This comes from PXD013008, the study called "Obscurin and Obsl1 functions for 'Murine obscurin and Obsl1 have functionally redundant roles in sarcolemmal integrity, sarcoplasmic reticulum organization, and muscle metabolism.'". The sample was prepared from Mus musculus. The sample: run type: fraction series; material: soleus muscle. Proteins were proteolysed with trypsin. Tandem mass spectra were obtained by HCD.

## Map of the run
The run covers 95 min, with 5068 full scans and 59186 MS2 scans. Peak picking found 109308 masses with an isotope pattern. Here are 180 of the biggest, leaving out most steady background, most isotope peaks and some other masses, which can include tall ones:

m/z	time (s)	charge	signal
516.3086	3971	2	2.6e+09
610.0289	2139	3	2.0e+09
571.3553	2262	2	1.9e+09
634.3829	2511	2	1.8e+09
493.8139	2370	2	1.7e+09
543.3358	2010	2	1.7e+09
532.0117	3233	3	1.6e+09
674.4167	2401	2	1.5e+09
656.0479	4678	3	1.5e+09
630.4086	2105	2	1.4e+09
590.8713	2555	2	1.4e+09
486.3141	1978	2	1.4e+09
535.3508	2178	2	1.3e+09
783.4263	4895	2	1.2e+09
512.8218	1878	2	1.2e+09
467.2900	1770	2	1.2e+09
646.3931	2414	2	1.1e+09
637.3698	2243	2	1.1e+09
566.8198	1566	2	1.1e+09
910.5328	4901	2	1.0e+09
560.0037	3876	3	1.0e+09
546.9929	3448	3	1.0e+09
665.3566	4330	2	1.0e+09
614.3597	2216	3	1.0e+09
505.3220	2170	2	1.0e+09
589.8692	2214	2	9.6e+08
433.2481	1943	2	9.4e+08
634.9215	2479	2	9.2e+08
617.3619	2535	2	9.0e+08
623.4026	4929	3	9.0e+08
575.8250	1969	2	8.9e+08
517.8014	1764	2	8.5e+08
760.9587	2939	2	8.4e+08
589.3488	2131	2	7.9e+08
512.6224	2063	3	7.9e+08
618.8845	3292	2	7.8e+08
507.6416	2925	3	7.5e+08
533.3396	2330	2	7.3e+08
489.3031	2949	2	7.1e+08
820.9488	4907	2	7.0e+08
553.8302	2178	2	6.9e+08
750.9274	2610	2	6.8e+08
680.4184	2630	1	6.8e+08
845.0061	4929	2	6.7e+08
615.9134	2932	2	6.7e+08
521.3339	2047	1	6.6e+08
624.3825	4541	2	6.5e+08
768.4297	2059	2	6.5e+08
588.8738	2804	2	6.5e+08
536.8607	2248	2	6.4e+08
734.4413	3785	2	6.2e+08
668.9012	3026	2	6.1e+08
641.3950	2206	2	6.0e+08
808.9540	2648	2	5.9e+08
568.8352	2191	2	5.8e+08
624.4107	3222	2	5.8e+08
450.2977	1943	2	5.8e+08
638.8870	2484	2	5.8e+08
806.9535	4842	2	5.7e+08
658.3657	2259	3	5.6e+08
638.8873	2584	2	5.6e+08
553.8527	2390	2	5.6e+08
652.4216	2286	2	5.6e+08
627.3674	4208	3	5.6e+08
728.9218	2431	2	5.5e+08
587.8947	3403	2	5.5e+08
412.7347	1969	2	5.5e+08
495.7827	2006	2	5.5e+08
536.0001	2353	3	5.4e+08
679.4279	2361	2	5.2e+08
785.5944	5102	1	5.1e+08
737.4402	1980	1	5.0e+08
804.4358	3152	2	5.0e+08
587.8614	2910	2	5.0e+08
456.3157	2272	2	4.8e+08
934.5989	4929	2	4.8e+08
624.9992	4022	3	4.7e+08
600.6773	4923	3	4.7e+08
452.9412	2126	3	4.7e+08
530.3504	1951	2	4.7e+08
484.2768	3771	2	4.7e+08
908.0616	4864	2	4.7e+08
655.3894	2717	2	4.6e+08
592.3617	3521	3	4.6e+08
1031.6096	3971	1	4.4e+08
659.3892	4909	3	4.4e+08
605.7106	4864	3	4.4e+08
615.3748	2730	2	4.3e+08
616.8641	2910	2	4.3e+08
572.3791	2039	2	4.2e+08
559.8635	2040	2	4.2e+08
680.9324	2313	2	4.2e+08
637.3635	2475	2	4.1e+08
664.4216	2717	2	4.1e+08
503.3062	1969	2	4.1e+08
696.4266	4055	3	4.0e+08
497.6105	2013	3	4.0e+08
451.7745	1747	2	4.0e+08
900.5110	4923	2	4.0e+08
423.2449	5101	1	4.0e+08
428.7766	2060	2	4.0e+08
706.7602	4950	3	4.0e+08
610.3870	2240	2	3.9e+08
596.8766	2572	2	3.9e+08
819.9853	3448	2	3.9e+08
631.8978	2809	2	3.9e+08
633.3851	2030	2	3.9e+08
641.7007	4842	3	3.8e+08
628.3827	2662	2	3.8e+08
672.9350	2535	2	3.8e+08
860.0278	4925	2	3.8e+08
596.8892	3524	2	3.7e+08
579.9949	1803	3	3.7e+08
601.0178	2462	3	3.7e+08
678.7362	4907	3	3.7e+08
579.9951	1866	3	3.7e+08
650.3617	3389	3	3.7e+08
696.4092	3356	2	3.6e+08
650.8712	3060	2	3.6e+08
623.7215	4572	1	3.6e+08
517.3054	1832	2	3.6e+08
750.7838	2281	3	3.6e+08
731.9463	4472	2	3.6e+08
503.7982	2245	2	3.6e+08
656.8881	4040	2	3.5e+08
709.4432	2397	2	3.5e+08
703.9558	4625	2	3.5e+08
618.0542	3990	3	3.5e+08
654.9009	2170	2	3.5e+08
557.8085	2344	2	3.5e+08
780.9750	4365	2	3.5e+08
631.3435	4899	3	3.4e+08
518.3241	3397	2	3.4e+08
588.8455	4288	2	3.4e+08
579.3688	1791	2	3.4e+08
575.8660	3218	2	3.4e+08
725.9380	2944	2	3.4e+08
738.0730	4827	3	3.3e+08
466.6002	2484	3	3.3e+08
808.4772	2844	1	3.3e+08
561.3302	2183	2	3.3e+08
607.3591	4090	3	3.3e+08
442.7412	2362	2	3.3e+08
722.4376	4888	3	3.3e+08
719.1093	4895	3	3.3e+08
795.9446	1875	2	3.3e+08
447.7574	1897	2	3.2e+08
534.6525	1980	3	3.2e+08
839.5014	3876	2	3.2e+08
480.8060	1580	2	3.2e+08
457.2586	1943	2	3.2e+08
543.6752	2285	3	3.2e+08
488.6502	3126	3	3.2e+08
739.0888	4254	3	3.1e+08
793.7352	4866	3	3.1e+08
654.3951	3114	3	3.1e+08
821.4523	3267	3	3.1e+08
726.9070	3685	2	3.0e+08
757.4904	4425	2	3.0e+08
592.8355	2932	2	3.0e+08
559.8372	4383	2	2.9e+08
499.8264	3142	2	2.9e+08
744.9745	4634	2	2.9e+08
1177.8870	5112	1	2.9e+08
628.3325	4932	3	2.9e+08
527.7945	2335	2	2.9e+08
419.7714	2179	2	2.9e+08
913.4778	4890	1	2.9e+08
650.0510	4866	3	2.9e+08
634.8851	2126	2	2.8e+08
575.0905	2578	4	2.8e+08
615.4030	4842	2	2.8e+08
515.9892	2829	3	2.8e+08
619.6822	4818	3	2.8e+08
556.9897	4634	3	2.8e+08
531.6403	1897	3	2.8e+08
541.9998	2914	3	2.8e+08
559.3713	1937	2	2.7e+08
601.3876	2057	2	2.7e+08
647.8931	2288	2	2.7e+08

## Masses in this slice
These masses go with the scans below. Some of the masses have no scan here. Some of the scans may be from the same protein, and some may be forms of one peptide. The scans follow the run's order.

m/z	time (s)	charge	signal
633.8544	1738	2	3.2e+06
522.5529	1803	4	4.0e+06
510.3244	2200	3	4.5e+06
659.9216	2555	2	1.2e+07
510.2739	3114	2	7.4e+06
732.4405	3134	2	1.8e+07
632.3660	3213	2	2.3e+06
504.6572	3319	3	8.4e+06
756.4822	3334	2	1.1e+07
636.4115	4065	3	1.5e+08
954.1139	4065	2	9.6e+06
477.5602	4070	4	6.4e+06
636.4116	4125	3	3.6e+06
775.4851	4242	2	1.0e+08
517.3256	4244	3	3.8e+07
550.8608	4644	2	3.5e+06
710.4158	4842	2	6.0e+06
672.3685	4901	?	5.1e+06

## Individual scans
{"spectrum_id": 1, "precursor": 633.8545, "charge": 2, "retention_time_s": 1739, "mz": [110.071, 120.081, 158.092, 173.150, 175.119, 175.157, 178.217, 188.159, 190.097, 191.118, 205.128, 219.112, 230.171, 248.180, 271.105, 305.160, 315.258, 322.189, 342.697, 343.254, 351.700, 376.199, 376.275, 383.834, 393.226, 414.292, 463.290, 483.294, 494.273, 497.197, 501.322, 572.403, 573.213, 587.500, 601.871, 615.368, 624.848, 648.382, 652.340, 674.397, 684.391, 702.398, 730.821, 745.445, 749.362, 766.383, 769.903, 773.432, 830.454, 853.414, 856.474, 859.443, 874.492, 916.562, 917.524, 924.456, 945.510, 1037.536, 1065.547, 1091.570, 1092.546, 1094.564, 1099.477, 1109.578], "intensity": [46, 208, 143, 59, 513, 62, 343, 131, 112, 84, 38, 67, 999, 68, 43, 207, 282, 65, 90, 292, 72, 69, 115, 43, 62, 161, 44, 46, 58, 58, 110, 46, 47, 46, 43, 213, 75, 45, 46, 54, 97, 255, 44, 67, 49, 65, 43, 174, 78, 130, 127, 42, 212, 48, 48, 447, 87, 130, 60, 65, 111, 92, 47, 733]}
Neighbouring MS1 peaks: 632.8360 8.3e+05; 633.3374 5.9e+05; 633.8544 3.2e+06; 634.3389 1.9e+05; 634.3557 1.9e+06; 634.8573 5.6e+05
Assignment: (tmt)-IASNSATAFR
Estimated confidence: very high
From: Collagen alpha-3(VI) chain (Col6a3, E9PWQ3)
Annotated peaks:
  175.12 y1
  322.19 y2
  393.23 y3
  494.27 y4
  652.34 y6
  766.38 y7
  853.41 y8
  924.46 y9
  343.25 b1
  414.29 b2
  501.32 b3
  615.37 b4
  702.40 b5
  773.43 b6
  874.49 b7
  945.51 b8
  158.09 y1-NH3
  305.16 y2-NH3
  376.20 y3-NH3
  749.36 y7-NH3
  684.39 b5-H2O
  856.47 b7-H2O
  315.26 a1
  745.45 a6
  917.52 a8
  624.85 precursor-H2O++
  191.12 int(AF-CO)
  219.11 int(AF)
  120.08 Imm-F
  230.17 intact tag

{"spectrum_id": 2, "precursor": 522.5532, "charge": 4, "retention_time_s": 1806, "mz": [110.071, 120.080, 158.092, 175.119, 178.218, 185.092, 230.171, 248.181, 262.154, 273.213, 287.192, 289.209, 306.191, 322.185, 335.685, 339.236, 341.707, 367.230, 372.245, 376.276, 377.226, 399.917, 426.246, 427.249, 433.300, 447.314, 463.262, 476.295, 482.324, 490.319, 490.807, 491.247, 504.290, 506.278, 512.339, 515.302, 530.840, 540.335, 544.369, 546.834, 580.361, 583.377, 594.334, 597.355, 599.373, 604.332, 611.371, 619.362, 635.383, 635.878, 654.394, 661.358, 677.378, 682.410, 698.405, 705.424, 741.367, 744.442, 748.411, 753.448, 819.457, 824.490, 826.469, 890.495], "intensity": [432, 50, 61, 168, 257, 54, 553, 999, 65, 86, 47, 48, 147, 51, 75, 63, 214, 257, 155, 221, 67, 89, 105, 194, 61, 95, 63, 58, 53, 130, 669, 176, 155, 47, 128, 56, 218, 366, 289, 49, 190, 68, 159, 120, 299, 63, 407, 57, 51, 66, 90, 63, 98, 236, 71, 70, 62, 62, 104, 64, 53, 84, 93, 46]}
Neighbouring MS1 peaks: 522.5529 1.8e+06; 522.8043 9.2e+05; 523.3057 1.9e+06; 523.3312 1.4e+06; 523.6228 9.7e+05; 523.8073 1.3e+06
Assignment: no reliable match

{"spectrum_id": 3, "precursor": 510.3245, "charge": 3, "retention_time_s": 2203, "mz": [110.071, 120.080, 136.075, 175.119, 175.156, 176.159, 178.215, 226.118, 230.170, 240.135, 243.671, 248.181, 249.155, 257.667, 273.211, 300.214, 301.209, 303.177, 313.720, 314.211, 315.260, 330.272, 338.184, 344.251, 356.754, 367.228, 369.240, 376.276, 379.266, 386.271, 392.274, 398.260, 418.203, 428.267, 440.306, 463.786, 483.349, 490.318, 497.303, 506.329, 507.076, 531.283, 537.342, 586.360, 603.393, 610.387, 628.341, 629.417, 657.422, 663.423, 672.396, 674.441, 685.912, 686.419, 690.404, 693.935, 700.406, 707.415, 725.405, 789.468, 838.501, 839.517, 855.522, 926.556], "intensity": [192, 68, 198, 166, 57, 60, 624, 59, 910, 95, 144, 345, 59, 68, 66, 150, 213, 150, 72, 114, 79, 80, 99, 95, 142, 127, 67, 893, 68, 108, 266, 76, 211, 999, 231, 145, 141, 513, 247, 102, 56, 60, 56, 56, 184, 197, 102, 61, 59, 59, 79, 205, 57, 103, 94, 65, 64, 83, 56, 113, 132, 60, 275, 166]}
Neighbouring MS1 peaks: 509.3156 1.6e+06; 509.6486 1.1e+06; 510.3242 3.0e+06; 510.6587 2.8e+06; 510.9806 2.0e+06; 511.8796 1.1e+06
Assignment: (tmt)-RQIIDAINK(tmt)
Estimated confidence: very high
From: Collagen alpha-3(VI) chain (Col6a3, E9PWQ3)
Annotated peaks:
  376.28 y1
  490.32 y2
  674.44 y4
  789.47 y5
  386.27 b1
  257.67 b2++
  314.21 b3++
  855.52 b5
  428.27 b5++
  926.56 b6
  463.79 b6++
  497.30 b2-NH3
  249.16 b2-NH3++
  610.39 b3-NH3
  838.50 b5-NH3
  230.17 intact tag

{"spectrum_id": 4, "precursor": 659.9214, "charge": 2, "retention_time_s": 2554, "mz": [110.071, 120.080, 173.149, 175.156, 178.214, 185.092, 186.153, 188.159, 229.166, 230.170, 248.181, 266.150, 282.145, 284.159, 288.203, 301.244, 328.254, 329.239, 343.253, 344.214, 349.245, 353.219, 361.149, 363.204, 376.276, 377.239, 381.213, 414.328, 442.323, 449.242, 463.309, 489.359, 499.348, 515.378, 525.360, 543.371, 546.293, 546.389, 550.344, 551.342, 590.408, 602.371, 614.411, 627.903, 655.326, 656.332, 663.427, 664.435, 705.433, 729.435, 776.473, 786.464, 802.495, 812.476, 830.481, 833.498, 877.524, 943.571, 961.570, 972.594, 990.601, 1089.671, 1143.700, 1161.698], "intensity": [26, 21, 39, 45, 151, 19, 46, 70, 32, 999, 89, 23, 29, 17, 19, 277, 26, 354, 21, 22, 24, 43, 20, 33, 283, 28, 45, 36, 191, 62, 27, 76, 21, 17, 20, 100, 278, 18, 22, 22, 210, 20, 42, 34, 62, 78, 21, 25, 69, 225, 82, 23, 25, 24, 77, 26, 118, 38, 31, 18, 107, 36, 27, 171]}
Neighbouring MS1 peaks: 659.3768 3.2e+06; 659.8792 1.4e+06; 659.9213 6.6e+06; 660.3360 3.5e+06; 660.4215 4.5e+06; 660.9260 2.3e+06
Assignment: (tmt)-VLTADTLK(tmt)
Estimated confidence: very high
From: Collagen alpha-3(VI) chain (Col6a3, E9PWQ3)
Annotated peaks:
  376.28 y1
  489.36 y2
  590.41 y3
  705.43 y4
  353.22 y4++
  776.47 y5
  877.52 y6
  990.60 y7
  329.24 b1
  442.32 b2
  543.37 b3
  614.41 b4
  729.44 b5
  830.48 b6
  943.57 b7
  344.21 y4-H2O++
  972.59 y7-H2O
  525.36 b3-H2O
  812.48 b6-H2O
  301.24 a1
  414.33 a2
  515.38 a3
  230.17 intact tag

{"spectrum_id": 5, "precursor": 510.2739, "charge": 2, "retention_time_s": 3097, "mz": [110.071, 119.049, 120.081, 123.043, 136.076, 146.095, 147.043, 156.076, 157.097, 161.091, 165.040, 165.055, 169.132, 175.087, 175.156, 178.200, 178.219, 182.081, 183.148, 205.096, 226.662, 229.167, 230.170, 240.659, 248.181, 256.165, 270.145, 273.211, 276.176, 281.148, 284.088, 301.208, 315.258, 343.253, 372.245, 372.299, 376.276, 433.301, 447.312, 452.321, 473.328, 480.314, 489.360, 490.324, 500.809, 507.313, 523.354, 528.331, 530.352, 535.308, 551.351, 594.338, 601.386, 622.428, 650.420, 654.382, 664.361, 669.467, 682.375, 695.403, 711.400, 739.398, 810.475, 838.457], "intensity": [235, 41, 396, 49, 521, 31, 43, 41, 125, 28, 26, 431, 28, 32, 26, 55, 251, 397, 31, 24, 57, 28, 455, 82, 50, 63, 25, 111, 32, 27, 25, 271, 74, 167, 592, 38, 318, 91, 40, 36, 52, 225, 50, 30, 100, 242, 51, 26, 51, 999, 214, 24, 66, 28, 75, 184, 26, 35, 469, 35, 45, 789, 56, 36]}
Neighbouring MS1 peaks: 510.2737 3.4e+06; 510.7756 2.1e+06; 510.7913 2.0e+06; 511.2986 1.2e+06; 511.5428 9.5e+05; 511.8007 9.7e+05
Assignment: (tmt)-AAYFGVY
Estimated confidence: very high
From: ADP/ATP translocase 1 (Slc25a4, P48962)
Annotated peaks:
  182.08 y1
  281.15 y2
  301.21 b1
  372.25 b2
  535.31 b3
  682.38 b4
  739.40 b5
  664.36 b4-H2O
  273.21 a1
  507.31 a3
  654.38 a4
  711.40 a5
  157.10 int(GV)
  205.10 int(FG)
  120.08 Imm-F
  136.08 Imm-Y
  230.17 intact tag

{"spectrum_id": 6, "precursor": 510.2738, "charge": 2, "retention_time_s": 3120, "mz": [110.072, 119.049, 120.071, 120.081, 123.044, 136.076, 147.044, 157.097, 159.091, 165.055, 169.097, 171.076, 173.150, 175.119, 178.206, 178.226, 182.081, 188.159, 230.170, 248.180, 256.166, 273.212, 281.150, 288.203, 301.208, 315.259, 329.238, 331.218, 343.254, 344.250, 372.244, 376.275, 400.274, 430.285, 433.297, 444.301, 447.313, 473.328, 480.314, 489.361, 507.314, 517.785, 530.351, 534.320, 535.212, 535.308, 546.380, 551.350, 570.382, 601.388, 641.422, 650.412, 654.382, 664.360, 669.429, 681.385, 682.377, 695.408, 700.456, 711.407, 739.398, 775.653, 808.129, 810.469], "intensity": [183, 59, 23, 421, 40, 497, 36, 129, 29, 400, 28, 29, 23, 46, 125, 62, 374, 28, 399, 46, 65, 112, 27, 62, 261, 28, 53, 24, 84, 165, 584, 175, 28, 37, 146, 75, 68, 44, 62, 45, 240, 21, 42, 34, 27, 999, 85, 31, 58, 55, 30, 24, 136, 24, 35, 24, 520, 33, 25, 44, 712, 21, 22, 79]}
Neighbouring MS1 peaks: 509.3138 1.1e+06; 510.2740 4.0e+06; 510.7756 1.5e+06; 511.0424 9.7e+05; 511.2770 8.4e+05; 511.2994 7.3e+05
Same precursor as scan 5 and at about the same time. Recurring here: scan 5's b1, b2, b3, b4, b5, y1 and y2.
Assignment: (tmt)-AAYFGVY
Estimated confidence: very high
From: ADP/ATP translocase 1 (Slc25a4, P48962)
Annotated peaks:
  182.08 y1
  281.15 y2
  301.21 b1
  372.24 b2
  535.31 b3
  682.38 b4
  739.40 b5
  664.36 b4-H2O
  273.21 a1
  344.25 a2
  507.31 a3
  654.38 a4
  711.41 a5
  157.10 int(GV)
  120.08 Imm-F
  136.08 Imm-Y
  230.17 intact tag

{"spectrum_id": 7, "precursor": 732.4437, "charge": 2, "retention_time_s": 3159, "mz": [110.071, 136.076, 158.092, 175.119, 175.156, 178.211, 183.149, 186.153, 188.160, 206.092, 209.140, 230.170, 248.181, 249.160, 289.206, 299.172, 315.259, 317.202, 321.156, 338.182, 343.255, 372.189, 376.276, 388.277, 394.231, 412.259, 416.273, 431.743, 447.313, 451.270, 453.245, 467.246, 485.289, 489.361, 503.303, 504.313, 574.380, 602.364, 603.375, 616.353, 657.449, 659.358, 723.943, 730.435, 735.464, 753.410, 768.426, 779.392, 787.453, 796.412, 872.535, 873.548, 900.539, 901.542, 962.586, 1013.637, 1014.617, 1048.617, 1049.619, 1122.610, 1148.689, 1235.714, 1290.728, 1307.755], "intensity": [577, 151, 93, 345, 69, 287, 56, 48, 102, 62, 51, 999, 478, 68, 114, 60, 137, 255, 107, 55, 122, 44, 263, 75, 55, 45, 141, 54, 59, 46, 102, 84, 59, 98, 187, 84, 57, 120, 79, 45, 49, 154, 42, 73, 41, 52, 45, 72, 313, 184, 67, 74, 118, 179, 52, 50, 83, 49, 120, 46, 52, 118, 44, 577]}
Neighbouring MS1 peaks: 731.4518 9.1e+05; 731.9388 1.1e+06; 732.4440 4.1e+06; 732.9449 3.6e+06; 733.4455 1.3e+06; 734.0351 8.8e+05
Assignment: (tmt)-SVSVQGIIIYR
Estimated confidence: very high
From: ADP/ATP translocase 1 (Slc25a4, P48962)
Annotated peaks:
  175.12 y1
  338.18 y2
  451.27 y3
  1048.62 y9
  317.20 b1
  416.27 b2
  503.30 b3
  602.36 b4
  730.44 b5
  787.45 b6
  900.54 b7
  1013.64 b8
  158.09 y1-NH3
  321.16 y2-NH3
  485.29 b3-H2O
  289.21 a1
  388.28 a2
  574.38 a4
  723.94 precursor-NH3++
  299.17 int(QGI)
  372.19 int(SVQG)
  412.26 int(QGII)
  136.08 Imm-Y
  230.17 intact tag

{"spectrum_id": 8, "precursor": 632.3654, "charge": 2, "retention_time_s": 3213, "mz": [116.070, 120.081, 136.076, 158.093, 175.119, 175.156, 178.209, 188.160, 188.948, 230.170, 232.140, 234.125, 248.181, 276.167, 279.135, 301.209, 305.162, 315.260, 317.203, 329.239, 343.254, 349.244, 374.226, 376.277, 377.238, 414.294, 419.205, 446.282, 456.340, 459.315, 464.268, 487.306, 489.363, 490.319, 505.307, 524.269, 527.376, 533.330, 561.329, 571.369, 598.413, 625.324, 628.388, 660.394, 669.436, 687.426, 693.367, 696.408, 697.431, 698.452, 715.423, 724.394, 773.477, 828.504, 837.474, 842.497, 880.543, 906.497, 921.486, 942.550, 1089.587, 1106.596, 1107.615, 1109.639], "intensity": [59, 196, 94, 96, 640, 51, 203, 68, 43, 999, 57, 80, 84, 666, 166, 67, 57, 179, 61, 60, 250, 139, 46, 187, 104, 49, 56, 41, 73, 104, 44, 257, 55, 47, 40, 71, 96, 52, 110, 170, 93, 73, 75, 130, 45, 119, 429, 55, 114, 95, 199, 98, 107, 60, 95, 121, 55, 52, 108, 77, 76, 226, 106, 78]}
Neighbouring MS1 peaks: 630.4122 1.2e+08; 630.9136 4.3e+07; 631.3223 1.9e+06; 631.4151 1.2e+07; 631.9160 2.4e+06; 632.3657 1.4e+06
Assignment: (tmt)-LLDGSINFR
Estimated confidence: very high
From: Collagen alpha-3(VI) chain (Col6a3, E9PWQ3)
Annotated peaks:
  175.12 y1
  693.37 y6
  921.49 y8
  343.25 b1
  456.34 b2
  571.37 b3
  628.39 b4
  715.42 b5
  828.50 b6
  942.55 b7
  158.09 y1-NH3
  305.16 y2-NH3
  419.21 y3-NH3
  315.26 a1
  687.43 a5
  120.08 Imm-F
  230.17 intact tag

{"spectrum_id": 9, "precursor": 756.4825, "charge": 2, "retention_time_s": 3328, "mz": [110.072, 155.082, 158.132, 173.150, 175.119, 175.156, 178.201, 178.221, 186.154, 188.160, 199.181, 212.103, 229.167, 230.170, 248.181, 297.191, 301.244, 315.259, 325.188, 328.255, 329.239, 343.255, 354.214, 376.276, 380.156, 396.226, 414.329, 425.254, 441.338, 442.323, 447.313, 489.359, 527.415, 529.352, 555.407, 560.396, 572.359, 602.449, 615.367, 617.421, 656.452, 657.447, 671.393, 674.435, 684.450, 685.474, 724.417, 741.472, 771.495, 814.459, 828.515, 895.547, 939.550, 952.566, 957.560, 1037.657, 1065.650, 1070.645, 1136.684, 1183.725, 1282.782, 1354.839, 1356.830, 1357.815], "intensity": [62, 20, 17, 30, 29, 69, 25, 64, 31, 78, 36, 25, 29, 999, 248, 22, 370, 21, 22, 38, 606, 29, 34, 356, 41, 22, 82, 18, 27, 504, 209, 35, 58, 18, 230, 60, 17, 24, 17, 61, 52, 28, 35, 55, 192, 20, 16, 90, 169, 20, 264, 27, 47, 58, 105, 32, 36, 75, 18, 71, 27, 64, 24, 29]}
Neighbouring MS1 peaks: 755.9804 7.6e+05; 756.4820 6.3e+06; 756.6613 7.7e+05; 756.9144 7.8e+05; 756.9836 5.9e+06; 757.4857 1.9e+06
Assignment: (tmt)-VLLEGPGGLAK(tmt)
Estimated confidence: very high
From: Isoform 2 of Aspartyl/asparaginyl beta-hydroxylase (Asph, Q8BSY0-2) (or a close relative)
Annotated peaks:
  376.28 y1
  447.31 y2
  560.40 y3
  617.42 y4
  674.44 y5
  771.50 y6
  828.52 y7
  957.56 y8
  1070.65 y9
  1183.73 y10
  329.24 b1
  442.32 b2
  555.41 b3
  684.45 b4
  741.47 b5
  895.55 b7
  952.57 b8
  1065.65 b9
  1136.68 b10
  939.55 y8-H2O
  301.24 a1
  414.33 a2
  527.42 a3
  656.45 a4
  1037.66 a9
  155.08 int(GP)
  212.10 int(GPG)
  325.19 int(PGGL)
  396.23 int(PGGLA)
  230.17 intact tag

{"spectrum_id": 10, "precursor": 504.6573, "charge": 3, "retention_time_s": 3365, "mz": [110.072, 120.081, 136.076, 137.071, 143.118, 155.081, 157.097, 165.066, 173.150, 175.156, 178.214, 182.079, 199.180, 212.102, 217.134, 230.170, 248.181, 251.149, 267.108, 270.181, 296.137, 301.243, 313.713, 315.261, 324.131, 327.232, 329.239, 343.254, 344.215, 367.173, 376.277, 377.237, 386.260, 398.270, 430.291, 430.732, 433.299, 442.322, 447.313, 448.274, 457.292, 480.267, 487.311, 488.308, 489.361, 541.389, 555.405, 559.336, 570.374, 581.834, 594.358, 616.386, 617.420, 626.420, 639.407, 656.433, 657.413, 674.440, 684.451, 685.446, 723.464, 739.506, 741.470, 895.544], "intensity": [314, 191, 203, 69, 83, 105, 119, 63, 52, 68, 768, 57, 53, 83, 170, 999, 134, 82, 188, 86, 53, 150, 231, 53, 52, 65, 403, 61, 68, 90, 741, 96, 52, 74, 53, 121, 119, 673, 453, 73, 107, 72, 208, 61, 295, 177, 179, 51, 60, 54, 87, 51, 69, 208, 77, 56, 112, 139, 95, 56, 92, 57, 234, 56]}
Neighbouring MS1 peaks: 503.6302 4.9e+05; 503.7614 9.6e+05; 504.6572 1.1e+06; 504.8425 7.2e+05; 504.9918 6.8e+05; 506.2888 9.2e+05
The same neutral mass as scan 9, in a different charge state. Shared peaks include that scan's b3, b4, b5, b7, y1, y2, y4 and y5.
Assignment: (tmt)-VLLEGPGGLAK(tmt)
Estimated confidence: very high
From: Isoform 2 of Aspartyl/asparaginyl beta-hydroxylase (Asph, Q8BSY0-2) (or a close relative)
Annotated peaks:
  376.28 y1
  447.31 y2
  617.42 y4
  674.44 y5
  329.24 b1
  442.32 b2
  555.41 b3
  684.45 b4
  741.47 b5
  895.54 b7
  430.29 y2-NH3
  657.41 y5-NH3
  723.46 b5-H2O
  301.24 a1
  212.10 int(GPG)
  230.17 intact tag

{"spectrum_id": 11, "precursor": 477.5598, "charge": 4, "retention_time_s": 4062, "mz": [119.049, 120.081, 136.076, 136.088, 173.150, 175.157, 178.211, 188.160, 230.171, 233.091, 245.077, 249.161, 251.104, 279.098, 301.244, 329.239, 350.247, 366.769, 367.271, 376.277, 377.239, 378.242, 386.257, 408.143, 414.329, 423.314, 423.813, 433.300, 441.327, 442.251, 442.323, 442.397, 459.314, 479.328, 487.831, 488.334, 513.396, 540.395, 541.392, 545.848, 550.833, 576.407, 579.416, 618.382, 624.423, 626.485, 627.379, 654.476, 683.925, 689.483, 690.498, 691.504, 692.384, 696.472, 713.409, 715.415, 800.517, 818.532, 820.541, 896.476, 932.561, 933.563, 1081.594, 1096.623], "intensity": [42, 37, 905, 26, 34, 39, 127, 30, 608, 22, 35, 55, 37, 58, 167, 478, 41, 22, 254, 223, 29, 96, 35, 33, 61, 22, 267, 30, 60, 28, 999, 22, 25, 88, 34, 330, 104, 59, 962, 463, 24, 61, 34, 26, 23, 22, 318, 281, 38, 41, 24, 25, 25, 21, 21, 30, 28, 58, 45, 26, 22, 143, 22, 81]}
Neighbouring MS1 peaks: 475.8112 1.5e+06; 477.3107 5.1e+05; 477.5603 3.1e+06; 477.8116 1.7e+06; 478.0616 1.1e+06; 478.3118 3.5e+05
Assignment: (tmt)-VLVLYDEIK(tmt)K(tmt)
Estimated confidence: very high
From: ADP/ATP translocase 1 (Slc25a4, P48962) (or a close relative)
Annotated peaks:
  376.28 y1
  367.27 y2++
  423.81 y3++
  488.33 y4++
  545.85 y5++
  627.38 y6++
  683.93 y7++
  329.24 b1
  442.32 b2
  541.39 b3
  654.48 b4
  932.56 b6
  479.33 y4-H2O++
  301.24 a1
  414.33 a2
  513.40 a3
  626.49 a4
  245.08 int(DE)
  251.10 int(YD-CO)
  279.10 int(YD)
  408.14 int(YDE)
  715.42 int(DEIK(tmt))
  136.08 Imm-Y
  230.17 intact tag

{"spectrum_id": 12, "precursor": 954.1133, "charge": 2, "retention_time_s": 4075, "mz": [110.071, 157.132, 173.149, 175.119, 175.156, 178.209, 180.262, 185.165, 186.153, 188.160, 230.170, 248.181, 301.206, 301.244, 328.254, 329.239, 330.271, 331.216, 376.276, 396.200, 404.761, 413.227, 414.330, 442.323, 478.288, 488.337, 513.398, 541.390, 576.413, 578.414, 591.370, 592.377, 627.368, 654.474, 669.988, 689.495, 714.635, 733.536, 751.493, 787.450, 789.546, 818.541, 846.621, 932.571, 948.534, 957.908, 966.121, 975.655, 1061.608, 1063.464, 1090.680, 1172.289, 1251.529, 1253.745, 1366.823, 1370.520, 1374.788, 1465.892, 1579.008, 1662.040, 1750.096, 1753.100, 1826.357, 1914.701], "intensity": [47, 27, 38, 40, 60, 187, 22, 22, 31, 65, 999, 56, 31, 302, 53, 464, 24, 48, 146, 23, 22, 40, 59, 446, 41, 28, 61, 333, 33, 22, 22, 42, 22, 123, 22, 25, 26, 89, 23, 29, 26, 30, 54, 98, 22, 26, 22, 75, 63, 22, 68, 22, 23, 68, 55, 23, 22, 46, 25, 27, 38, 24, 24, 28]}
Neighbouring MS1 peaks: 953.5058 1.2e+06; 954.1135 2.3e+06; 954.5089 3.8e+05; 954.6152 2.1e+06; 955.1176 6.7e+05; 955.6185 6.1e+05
The same neutral mass as scan 11, in a different charge state and at about the same time. Shared peaks include that scan's b1, b2, b3, b4, b6, y1 and y6++.
Assignment: (tmt)-VLVLYDEIK(tmt)K(tmt)
Estimated confidence: very high
From: ADP/ATP translocase 1 (Slc25a4, P48962) (or a close relative)
Annotated peaks:
  376.28 y1
  733.54 y2
  846.62 y3
  975.66 y4
  1090.68 y5
  1253.75 y6
  627.37 y6++
  1366.82 y7
  1465.89 y8
  1579.01 y9
  329.24 b1
  442.32 b2
  541.39 b3
  654.47 b4
  932.57 b6
  1061.61 b7
  301.24 a1
  414.33 a2
  513.40 a3
  230.17 intact tag

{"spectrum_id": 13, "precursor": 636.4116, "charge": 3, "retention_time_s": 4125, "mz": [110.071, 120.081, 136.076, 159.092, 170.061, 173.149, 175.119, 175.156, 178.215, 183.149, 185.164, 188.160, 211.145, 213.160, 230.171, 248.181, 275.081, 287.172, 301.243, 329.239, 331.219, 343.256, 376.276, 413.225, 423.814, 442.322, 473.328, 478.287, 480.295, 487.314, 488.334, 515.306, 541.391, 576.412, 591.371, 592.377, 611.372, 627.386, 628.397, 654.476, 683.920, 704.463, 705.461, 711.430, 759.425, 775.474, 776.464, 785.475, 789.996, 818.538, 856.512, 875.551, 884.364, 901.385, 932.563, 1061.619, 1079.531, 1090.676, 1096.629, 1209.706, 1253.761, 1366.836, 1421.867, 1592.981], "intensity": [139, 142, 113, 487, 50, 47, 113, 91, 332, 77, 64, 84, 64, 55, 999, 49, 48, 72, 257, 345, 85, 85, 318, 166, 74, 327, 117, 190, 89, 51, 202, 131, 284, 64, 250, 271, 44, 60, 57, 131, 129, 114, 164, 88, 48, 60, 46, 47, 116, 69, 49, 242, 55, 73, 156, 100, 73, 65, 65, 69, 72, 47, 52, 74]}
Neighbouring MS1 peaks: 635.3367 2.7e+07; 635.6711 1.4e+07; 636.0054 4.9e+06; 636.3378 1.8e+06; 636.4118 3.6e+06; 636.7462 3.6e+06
Same neutral mass as scan 12, at another charge. Recurring here: scan 12's b3, b4, b6, b7, y1, y5, y6 and y7.
Assignment: (tmt)-VLVLYDEIK(tmt)K(tmt)
Estimated confidence: very high
From: ADP/ATP translocase 1 (Slc25a4, P48962) (or a close relative)
Annotated peaks:
  376.28 y1
  423.81 y3++
  488.33 y4++
  1090.68 y5
  1253.76 y6
  627.39 y6++
  1366.84 y7
  683.92 y7++
  790.00 y9++
  329.24 b1
  442.32 b2
  541.39 b3
  654.48 b4
  932.56 b6
  1061.62 b7
  301.24 a1
  136.08 Imm-Y
  230.17 intact tag

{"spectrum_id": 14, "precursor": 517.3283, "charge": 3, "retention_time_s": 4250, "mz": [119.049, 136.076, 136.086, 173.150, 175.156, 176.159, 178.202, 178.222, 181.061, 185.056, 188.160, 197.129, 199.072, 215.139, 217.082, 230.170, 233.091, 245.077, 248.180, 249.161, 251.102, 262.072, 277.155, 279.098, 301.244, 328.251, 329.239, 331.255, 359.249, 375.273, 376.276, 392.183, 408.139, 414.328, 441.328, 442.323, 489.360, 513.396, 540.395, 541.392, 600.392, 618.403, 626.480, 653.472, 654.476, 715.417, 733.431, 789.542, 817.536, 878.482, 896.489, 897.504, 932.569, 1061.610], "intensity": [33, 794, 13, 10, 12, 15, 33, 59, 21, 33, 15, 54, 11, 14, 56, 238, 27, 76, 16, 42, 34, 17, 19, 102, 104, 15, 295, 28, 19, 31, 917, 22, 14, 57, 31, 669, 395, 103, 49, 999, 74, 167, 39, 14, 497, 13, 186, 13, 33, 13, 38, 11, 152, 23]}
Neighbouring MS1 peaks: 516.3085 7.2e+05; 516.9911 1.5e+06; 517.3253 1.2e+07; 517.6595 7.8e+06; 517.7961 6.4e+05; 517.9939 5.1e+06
Compared with scan 11, this peptide measures about 357.25 Da lighter. Recurring here: scan 11's b1, b2, b3, b4, b6 and y1.
Assignment: (tmt)-VLVLYDEIK(tmt)
Estimated confidence: high
From: ADP/ATP translocase 1 (Slc25a4, P48962) (or a close relative)
Annotated peaks:
  376.28 y1
  489.36 y2
  618.40 y3
  733.43 y4
  896.49 y5
  329.24 b1
  442.32 b2
  541.39 b3
  654.48 b4
  817.54 b5
  932.57 b6
  1061.61 b7
  359.25 y1-NH3
  600.39 y3-H2O
  715.42 y4-H2O
  878.48 y5-H2O
  301.24 a1
  414.33 a2
  513.40 a3
  626.48 a4
  789.54 a5
  217.08 int(DE-CO)
  245.08 int(DE)
  249.16 int(LY-CO)
  251.10 int(YD-CO)
  277.16 int(LY)
  279.10 int(YD)
  392.18 int(LYD)
  408.14 int(YDE)
  136.08 Imm-Y
  230.17 intact tag

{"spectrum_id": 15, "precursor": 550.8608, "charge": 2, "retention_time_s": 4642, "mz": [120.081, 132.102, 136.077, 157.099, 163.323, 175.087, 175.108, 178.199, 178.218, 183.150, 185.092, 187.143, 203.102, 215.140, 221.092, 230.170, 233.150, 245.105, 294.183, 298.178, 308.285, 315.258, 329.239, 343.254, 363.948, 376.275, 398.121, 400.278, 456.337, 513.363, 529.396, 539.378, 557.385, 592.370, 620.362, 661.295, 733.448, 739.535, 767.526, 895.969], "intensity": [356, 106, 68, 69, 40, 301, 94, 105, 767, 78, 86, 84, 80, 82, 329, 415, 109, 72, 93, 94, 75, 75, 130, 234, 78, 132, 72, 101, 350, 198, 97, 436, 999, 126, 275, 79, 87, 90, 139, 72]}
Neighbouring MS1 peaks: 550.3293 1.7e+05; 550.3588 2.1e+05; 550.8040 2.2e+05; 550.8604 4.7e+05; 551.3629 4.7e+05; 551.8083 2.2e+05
Assignment: (tmt)-LLTPITTL
Estimated confidence: very high
From: Collagen alpha-3(VI) chain (Col6a3, E9PWQ3)
Annotated peaks:
  132.10 y1
  233.15 y2
  343.25 b1
  456.34 b2
  557.39 b3
  767.53 b5
  215.14 y2-H2O
  539.38 b3-H2O
  315.26 a1
  529.40 a3
  230.17 intact tag

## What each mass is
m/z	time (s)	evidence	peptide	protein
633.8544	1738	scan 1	(tmt)-IASNSATAFR	Col6a3
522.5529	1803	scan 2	unknown	-
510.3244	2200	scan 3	(tmt)-RQIIDAINK(tmt)	Col6a3
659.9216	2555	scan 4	(tmt)-VLTADTLK(tmt)	Col6a3
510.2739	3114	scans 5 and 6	(tmt)-AAYFGVY	Slc25a4
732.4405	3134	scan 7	(tmt)-SVSVQGIIIYR	Slc25a4
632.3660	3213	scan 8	(tmt)-LLDGSINFR	Col6a3
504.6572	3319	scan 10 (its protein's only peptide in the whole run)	(tmt)-VLLEGPGGLAK(tmt)	Asph (or a close relative) (rests on one peptide)
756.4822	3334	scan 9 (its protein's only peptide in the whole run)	(tmt)-VLLEGPGGLAK(tmt)	Asph (or a close relative) (rests on one peptide)
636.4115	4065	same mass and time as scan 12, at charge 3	(tmt)-VLVLYDEIK(tmt)K(tmt)	Slc25a4 (or a close relative)
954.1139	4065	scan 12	(tmt)-VLVLYDEIK(tmt)K(tmt)	Slc25a4 (or a close relative)
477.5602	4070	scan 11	(tmt)-VLVLYDEIK(tmt)K(tmt)	Slc25a4 (or a close relative)
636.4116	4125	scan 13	(tmt)-VLVLYDEIK(tmt)K(tmt)	Slc25a4 (or a close relative)
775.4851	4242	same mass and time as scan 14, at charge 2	(tmt)-VLVLYDEIK(tmt)	Slc25a4 (or a close relative)
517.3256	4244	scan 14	(tmt)-VLVLYDEIK(tmt)	Slc25a4 (or a close relative)
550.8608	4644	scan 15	(tmt)-LLTPITTL	Col6a3
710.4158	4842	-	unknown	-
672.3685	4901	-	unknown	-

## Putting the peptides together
- Scans 1, 3, 4, 8 and 15: 5 peptides of Collagen alpha-3(VI) chain (Col6a3, E9PWQ3). These scans cover residues 1401-1408, 1640-1648, 1697-1705, 1786-1795 and 1921-1928 of its 3284 residues.
- Scans 5, 6, 7, 11, 12, 13 and 14: 4 peptides of ADP/ATP translocase 1 (Slc25a4, P48962). These scans cover residues 178-195 and 287-296 of its 298 residues. 2 of the peptides could also come from a close relative.